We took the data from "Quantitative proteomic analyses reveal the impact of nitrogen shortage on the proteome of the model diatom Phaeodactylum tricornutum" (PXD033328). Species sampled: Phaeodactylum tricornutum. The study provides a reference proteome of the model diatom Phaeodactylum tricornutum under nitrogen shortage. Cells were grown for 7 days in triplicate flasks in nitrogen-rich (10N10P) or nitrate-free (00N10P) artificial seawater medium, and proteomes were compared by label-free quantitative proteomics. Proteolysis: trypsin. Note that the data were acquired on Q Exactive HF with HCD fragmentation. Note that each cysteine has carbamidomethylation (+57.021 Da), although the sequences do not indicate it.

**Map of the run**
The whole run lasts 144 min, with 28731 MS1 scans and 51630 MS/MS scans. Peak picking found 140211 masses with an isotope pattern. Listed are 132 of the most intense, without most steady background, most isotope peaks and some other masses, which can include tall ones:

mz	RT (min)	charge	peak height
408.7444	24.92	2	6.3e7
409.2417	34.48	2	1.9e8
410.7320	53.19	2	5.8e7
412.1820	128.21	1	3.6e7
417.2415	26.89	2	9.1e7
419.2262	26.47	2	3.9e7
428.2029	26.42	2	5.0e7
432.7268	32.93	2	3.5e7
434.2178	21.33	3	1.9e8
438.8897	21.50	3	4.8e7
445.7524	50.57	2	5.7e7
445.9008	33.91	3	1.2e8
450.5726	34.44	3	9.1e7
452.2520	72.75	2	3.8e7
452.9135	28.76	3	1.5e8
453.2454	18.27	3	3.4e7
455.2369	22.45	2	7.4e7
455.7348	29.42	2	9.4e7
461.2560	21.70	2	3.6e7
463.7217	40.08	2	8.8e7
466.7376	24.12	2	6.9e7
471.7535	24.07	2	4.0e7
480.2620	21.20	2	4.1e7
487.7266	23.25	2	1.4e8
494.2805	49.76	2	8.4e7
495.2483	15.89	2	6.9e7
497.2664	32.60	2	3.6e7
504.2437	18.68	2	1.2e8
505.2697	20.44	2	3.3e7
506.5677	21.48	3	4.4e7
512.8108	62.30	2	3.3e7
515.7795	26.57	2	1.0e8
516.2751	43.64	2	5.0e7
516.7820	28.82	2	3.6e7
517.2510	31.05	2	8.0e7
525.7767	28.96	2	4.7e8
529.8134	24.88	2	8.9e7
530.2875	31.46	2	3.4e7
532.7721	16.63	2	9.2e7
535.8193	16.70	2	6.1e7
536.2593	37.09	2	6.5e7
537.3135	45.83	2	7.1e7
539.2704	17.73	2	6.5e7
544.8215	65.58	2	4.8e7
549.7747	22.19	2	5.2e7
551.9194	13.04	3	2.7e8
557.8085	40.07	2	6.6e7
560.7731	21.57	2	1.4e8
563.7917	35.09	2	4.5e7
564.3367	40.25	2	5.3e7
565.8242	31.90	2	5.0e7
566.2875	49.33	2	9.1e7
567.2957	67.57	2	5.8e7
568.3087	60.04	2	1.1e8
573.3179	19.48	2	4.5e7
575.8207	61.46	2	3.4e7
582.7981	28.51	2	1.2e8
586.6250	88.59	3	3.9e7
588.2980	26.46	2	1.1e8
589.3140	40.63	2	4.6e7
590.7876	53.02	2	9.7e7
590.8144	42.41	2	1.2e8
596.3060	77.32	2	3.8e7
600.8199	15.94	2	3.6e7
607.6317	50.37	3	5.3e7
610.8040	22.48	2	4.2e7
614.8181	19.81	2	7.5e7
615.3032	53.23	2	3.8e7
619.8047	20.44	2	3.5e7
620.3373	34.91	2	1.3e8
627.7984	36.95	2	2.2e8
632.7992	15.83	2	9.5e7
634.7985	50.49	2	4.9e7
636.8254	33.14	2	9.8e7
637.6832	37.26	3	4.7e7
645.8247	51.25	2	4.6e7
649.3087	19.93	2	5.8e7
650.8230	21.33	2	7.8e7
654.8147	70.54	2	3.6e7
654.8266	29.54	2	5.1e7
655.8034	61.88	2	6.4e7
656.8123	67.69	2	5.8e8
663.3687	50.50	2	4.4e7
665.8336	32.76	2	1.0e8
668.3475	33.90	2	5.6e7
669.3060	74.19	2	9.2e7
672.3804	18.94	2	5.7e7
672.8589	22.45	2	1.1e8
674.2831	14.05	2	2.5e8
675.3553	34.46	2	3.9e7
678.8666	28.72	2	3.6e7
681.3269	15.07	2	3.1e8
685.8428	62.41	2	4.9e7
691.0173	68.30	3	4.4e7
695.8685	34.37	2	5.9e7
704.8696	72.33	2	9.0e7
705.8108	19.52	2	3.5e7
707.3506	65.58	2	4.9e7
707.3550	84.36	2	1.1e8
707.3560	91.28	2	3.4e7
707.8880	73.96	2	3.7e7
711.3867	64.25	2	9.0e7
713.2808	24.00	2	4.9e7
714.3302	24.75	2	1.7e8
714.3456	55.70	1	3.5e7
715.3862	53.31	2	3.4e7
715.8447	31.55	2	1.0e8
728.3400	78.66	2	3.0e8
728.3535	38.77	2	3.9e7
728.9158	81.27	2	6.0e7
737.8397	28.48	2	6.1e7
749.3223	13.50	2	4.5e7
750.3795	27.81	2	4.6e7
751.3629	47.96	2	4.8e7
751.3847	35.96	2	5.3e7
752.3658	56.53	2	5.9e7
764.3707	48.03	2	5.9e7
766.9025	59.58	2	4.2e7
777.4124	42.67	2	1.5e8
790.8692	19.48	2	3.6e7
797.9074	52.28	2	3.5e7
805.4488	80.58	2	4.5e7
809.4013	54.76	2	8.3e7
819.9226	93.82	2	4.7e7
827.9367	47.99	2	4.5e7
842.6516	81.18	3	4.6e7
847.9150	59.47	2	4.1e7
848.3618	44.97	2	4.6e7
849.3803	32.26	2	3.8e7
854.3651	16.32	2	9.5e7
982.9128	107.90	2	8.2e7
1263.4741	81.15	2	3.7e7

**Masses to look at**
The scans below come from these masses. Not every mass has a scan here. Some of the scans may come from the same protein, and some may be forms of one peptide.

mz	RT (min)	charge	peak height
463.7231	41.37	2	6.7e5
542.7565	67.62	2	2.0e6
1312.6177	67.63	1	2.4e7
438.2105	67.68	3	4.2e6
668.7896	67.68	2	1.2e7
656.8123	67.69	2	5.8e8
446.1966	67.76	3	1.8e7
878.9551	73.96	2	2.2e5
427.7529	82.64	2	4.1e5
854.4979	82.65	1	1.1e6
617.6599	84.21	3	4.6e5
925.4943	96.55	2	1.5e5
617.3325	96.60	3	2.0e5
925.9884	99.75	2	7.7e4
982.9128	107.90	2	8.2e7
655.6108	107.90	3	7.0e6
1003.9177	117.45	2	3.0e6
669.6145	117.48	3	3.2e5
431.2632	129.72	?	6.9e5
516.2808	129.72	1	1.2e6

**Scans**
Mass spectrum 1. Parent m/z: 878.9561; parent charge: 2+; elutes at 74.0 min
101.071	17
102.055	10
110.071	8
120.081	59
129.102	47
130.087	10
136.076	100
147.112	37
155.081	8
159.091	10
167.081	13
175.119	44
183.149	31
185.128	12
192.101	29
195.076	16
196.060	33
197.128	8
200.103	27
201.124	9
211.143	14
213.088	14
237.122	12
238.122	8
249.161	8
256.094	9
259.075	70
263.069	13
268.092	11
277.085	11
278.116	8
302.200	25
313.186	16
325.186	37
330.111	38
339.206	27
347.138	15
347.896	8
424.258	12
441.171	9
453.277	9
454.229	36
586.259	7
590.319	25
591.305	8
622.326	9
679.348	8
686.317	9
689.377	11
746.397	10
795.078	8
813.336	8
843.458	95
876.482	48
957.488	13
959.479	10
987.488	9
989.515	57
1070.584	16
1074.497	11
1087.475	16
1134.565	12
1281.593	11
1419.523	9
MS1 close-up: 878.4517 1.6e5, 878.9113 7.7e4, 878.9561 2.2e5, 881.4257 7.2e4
Explained peaks: 102.055 imm(E), 129.102 y1-H2O, 130.087 y1-NH3, 147.112 y1, 263.069 b2, 590.319 y6, 686.317 b6, 689.377 y7, 746.397 y8, 843.458 y9, 957.488 y10, 1070.584 y11
Likeliest peptide: M[+15.9949]DPLNVLNPGVGGLSEK picked at isotope +1
Conf.: confident
Next best: none close

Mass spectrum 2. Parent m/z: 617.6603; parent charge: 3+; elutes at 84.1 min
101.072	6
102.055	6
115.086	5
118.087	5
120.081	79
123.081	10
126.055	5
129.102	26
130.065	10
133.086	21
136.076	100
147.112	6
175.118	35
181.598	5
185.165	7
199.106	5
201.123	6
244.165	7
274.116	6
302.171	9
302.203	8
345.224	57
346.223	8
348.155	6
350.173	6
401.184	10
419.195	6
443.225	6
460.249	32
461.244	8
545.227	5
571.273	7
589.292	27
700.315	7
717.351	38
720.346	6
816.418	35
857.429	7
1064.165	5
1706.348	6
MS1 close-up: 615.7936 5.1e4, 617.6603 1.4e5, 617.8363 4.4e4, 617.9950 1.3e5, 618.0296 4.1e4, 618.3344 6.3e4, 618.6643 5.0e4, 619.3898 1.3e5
Explained peaks: 101.072 imm(Q), 102.055 imm(E), 136.076 imm(Y), 175.118 y1, 201.123 b2, 345.224 y3, 348.155 b3, 350.173 y6-H2O++, 419.195 int SM[+15.9949]LA, 460.249 y4, 461.244 b4, 589.292 y5, 717.351 y6, 816.418 y7
Likeliest peptide: ISM[+15.9949]LAVAGYLVQEN[+0.9840]GIR
Conf.: confident
Next best: none close

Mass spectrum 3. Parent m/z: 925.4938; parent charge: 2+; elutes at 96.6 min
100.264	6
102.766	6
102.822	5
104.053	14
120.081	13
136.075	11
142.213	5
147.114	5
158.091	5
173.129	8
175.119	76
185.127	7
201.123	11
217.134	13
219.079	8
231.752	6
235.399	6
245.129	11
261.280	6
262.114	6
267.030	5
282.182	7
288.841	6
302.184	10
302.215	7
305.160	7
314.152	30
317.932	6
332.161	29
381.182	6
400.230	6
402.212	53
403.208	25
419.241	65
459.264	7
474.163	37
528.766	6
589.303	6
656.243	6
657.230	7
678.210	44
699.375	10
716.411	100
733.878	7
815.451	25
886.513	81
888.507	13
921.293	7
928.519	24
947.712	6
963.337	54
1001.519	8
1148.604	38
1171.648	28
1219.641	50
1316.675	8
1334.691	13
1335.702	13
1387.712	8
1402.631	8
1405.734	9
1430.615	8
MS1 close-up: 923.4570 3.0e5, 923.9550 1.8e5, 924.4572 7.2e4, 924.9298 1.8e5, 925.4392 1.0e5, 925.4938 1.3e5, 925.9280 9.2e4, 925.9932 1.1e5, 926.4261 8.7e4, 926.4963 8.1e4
Compared with scan 2, this peptide measures about 0.99 Da lighter. Recurring here: that scan's b2 and y1. Shifted by that mass: scan 2's y4 to 459.264.
Explained peaks: 104.053 imm(M), 136.075 imm(Y), 158.091 y1-NH3, 173.129 a2, 175.119 y1, 201.123 b2, 332.161 int M[+15.9949]LA, 459.264 y4, 928.519 y8, 1148.604 y10, 1219.641 y11
Likeliest peptide: ISM[+15.9949]LAVAGYLVQENGIR
Conf.: fairly confident
Next best: none close

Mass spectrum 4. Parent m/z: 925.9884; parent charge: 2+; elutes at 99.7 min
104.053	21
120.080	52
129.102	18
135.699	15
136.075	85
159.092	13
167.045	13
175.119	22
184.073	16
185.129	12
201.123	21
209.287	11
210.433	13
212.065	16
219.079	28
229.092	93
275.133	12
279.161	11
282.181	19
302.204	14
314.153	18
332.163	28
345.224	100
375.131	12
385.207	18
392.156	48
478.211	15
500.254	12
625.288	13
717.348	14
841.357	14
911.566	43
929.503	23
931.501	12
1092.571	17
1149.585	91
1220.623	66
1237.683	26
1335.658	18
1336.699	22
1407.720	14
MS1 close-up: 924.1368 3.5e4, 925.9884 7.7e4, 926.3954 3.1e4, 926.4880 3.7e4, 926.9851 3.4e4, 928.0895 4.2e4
The same neutral mass as scan 2, in a different charge state, but 16 min later. Recurring here: scan 2's b2, y1, y3 and y6.
Explained peaks: 104.053 imm(M), 136.075 imm(Y), 175.119 y1, 185.129 int LA, 201.123 b2, 332.163 int M[+15.9949]LA, 345.224 y3, 717.348 y6, 929.503 y8, 1092.571 y9, 1149.585 y10, 1220.623 y11
Likeliest peptide: ISM[+15.9949]LAVAGYLVQEN[+0.9840]GIR
Conf.: confident
Next best: none close

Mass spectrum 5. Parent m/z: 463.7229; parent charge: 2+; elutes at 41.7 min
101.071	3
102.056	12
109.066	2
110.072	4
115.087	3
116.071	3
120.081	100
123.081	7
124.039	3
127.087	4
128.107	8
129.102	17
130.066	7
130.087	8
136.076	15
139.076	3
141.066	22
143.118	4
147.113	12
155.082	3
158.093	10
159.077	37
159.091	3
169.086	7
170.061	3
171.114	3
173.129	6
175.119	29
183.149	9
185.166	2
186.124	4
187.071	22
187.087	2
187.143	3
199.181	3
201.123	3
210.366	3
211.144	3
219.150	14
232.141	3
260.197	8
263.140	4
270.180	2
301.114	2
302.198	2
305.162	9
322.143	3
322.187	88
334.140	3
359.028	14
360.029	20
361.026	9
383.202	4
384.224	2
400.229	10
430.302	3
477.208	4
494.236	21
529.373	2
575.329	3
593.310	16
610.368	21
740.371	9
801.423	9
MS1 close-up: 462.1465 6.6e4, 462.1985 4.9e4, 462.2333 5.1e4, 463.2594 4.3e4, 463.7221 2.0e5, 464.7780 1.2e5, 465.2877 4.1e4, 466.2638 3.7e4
Explained peaks: 102.056 imm(E), 120.081 imm(F), 158.093 y1-NH3, 159.077 a2, 175.119 y1, 187.071 b2, 305.162 y2-NH3, 322.187 y2, 334.140 b3, 477.208 y4-NH3, 494.236 y4, 593.310 y5, 740.371 y6
Likeliest peptide: GEFVGDFR
Conf.: confident
Next best: none close

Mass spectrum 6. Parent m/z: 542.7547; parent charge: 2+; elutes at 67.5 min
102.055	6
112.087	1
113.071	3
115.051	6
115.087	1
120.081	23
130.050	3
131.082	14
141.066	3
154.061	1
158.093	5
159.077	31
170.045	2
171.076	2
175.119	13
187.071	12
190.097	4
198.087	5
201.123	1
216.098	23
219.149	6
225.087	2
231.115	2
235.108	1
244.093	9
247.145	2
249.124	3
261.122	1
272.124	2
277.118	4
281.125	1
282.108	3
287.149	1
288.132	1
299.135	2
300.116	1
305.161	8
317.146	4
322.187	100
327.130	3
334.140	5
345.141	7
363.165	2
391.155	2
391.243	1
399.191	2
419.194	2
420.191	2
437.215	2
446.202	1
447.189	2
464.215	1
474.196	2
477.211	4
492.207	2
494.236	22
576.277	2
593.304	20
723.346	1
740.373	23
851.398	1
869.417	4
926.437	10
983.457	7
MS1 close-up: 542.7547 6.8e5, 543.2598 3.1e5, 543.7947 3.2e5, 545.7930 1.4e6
Compared with scan 5, the neutral mass is about 158.06 Da heavier. Shared peaks include that scan's y1, y2, y4, y5 and y6. Shifted by that mass: scan 5's b2 to 345.141 (b4 here), b3 to 492.207 (b5 here).
Explained peaks: 102.055 imm(E), 112.087 imm(R-NH3), 115.051 int GG, 120.081 imm(F), 131.082 a2, 141.066 b2-H2O, 158.093 y1-NH3, 159.077 b2, 175.119 y1, 187.071 int GE, 198.087 b3-H2O, 216.098 b3, 219.149 int FV-CO, 244.093 int GGE, 247.145 int FV, 249.124 int EF-CO, 272.124 int VGD, 277.118 int EF, 305.161 y2-NH3, 317.146 a4, 322.187 y2, 327.130 b4-H2O, 334.140 int GEF, 345.141 b4, 419.194 int FVGD, 420.191 y3-NH3, 437.215 y3, 464.215 a5, 474.196 b5-H2O, 477.211 y4-NH3, 492.207 b5, 494.236 y4, 576.277 y5-NH3, 593.304 y5, 723.346 y6-NH3, 740.373 y6, 851.398 y7-H2O, 869.417 y7, 926.437 y8, 983.457 y9
Likeliest peptide: TGGEFVGDFR
Conf.: confident
Next best: none close

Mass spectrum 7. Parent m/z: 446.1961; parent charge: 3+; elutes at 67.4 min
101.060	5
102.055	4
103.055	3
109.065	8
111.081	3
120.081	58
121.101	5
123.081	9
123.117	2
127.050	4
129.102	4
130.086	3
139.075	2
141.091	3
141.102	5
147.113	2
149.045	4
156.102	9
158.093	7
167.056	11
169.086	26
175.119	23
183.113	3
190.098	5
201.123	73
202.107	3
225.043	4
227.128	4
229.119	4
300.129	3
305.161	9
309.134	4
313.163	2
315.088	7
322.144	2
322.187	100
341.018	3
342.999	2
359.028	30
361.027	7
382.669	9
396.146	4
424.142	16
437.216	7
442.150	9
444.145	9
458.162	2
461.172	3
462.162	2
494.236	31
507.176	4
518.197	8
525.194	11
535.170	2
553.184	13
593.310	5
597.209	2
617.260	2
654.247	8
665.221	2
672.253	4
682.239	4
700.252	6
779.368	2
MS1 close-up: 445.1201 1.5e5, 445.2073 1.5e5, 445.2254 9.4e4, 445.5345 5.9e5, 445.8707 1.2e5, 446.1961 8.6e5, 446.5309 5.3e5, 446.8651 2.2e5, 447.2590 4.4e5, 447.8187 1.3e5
Explained peaks: 102.055 imm(E), 120.081 imm(F), 158.093 y1-NH3, 175.119 y1, 201.123 a2, 229.119 b2, 300.129 y5-H2O++, 305.161 y2-NH3, 309.134 y5++, 322.187 y2, 382.669 y6++, 444.145 y3-NH3, 461.172 y3, 518.197 y4, 617.260 y5
Likeliest peptide: DITGGEFVGDFR, carrying an aluminium ion in place of three protons (+23.958 Da) at an undetermined site
Conf.: fairly confident
Next best: none close

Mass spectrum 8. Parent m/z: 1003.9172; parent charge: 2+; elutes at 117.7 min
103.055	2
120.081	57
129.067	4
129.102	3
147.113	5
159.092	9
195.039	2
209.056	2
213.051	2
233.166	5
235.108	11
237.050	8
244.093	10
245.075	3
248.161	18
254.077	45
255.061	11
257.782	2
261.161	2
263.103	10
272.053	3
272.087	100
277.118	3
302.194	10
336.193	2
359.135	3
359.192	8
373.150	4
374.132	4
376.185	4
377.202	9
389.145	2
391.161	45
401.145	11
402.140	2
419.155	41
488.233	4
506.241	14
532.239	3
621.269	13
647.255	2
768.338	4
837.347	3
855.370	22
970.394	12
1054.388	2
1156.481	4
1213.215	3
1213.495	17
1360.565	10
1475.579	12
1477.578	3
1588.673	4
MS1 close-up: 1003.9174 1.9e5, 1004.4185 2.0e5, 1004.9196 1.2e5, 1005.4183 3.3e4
Explained peaks: 120.081 imm(F), 129.067 a1, 129.102 y1-H2O, 147.113 y1, 159.092 imm(W), 233.166 int FI-CO, 235.108 int SF, 244.093 a2, 245.075 int DE, 248.161 y2, 254.077 b2-H2O, 255.061 b2-NH3, 261.161 int FI, 263.103 int DF, 272.087 b2, 359.135 int GWD, 359.192 y3-H2O, 376.185 int DFI, 377.202 y3, 389.145 int WDS, 391.161 a3, 401.145 b3-H2O, 419.155 b3, 488.233 y4-H2O, 506.241 y4, 532.239 b4, 621.269 y5, 768.338 y6, 855.370 y7, 970.394 y8, 1156.481 y9, 1213.495 y10, 1360.565 y11, 1475.579 y12, 1588.673 y13
Likeliest peptide: [+42.0106]-NDFIDFGWDSFDEETK
Conf.: fairly confident
Next best: none close

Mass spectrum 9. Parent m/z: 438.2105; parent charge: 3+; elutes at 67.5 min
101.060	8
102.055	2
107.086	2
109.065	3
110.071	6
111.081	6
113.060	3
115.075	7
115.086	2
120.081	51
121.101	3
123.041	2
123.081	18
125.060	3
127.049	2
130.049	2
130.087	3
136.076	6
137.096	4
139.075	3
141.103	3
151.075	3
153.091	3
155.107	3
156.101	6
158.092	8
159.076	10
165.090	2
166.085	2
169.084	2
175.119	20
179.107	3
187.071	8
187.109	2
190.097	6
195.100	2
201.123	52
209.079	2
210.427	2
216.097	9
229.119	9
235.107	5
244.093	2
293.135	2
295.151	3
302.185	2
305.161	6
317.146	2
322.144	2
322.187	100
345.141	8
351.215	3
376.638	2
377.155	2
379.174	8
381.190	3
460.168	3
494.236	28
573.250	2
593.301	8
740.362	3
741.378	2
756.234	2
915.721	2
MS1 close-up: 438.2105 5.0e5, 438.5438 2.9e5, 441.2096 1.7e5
Against scan 7, the neutral mass is about 23.96 Da lighter. Recurring here: scan 7's b2, y1 and y2. Shifted by that mass: that scan's y4 to 494.236, y5 to 593.301.
Explained peaks: 102.055 imm(E), 120.081 imm(F), 158.092 y1-NH3, 159.076 int TG, 175.119 y1, 187.071 int GE, 201.123 a2, 216.097 int TGG, 229.119 b2, 244.093 int GGE, 305.161 y2-NH3, 322.187 y2, 345.141 int TGGE, 494.236 y4, 573.250 b6, 593.301 y5, 740.362 y6
Likeliest peptide: DITGGEFVGDFR
Conf.: confident
Next best: none close

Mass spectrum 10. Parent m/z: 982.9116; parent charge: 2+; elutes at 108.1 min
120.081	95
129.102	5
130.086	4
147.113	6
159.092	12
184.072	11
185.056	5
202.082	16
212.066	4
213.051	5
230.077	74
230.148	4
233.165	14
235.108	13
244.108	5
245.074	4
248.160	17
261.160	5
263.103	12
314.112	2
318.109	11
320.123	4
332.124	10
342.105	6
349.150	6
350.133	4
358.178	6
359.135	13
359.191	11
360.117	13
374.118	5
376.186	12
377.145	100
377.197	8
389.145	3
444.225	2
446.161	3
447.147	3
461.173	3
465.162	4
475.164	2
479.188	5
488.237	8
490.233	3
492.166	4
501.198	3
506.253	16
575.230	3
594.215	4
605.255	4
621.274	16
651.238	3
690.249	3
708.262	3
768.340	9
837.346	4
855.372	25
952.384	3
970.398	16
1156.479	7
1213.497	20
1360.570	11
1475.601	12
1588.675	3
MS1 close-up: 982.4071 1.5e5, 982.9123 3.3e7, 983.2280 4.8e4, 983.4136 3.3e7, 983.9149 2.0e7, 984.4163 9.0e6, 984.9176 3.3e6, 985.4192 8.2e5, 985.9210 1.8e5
Against scan 8, this peptide measures about 42.01 Da lighter. The peaks in common include that scan's y6, y7, y8, y9, y10, y11, y12 and y13. Shifted by that mass: that scan's b2 to 230.077, b3 to 377.145, b4 to 490.233.
Explained peaks: 120.081 imm(F), 129.102 y1-H2O, 130.086 y1-NH3, 147.113 y1, 159.092 imm(W), 202.082 a2, 212.066 b2-H2O, 213.051 b2-NH3, 230.077 b2, 230.148 y2-H2O, 233.165 int FI-CO, 235.108 int SF, 244.108 int GW, 245.074 int DE, 248.160 y2, 261.160 int FI, 263.103 int DF, 320.123 int DFG, 332.124 int DSF-H2O, 349.150 a3, 350.133 int DSF, 359.135 b3-H2O, 359.191 y3-H2O, 360.117 b3-NH3, 374.118 int DEE, 376.186 int DFI, 377.145 b3, 389.145 int WDS, 465.162 int DSFD, 475.164 int DEET, 488.237 y4-H2O, 490.233 b4, 605.255 b5, 621.274 y5, 768.340 y6, 855.372 y7, 952.384 y8-H2O, 970.398 y8, 1156.479 y9, 1213.497 y10, 1360.570 y11, 1475.601 y12, 1588.675 y13
Likeliest peptide: NDFIDFGWDSFDEETK
Conf.: confident
Next best: none close

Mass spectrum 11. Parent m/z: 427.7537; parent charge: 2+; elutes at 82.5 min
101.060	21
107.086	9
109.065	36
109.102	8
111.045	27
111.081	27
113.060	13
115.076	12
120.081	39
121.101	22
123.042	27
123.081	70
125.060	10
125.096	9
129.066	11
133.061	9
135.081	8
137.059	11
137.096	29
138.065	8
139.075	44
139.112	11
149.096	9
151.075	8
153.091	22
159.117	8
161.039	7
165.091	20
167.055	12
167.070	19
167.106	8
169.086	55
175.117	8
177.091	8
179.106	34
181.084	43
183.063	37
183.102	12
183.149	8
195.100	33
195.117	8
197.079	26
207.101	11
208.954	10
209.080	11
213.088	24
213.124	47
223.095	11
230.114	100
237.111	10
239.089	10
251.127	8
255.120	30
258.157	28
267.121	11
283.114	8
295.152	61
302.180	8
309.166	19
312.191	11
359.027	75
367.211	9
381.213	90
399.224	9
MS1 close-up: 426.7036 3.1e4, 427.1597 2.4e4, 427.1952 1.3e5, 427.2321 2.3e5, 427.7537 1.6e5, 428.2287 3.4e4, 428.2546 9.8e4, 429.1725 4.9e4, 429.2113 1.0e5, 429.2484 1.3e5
Explained peaks: 133.061 y1, 213.088 y2-NH3, 213.124 b2, 230.114 y2, 312.191 b3, 381.213 b4-H2O, 399.224 b4
Likeliest peptide: [+42.0106]-LGVSLIPN
Conf.: fairly confident
Next best: none close

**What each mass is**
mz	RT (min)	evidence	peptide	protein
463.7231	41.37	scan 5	GEFVGDFR	FCPE (or a close relative)
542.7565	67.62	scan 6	TGGEFVGDFR	FCPE (or a close relative)
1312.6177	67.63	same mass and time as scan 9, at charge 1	DITGGEFVGDFR	FCPE (or a close relative)
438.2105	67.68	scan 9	DITGGEFVGDFR	FCPE (or a close relative)
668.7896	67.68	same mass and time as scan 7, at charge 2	DITGGEFVGDFR + an aluminium ion in place of three protons (+23.958 Da) (site open)	FCPE (or a close relative)
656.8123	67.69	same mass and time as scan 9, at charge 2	DITGGEFVGDFR	FCPE (or a close relative)
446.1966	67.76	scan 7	DITGGEFVGDFR, carrying an aluminium ion in place of three protons (+23.958 Da) at an undetermined site	FCPE (or a close relative)
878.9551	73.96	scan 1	M[+15.9949]DPLNVLNPGVGGLSEK picked at isotope +1	FAD-binding PCMH-type domain-containing protein (B5Y3D6)
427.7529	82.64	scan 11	[+42.0106]-LGVSLIPN	FCPE (or a close relative)
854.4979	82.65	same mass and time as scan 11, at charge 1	[+42.0106]-LGVSLIPN	FCPE (or a close relative)
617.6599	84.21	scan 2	ISM[+15.9949]LAVAGYLVQEN[+0.9840]GIR	FCPE
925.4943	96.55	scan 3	ISM[+15.9949]LAVAGYLVQENGIR	FCPE
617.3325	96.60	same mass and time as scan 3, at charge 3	ISM[+15.9949]LAVAGYLVQENGIR	FCPE
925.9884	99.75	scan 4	ISM[+15.9949]LAVAGYLVQEN[+0.9840]GIR	FCPE
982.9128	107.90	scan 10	NDFIDFGWDSFDEETK	FCPE
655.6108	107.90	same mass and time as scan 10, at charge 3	NDFIDFGWDSFDEETK	FCPE
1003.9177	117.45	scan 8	[+42.0106]-NDFIDFGWDSFDEETK	FCPE
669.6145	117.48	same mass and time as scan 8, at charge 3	[+42.0106]-NDFIDFGWDSFDEETK	FCPE
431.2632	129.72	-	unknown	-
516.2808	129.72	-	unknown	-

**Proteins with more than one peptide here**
- Scans 2, 3, 4, 5, 6, 7, 8, 9, 10 and 11: 6 peptides of Fucoxanthin-chlorophyll a-c binding protein E, chloroplastic (FCPE, Q41093). These scans cover residues 73-89, 136-163 and 190-197 of its 197 residues. 4 of the peptides could also come from a close relative.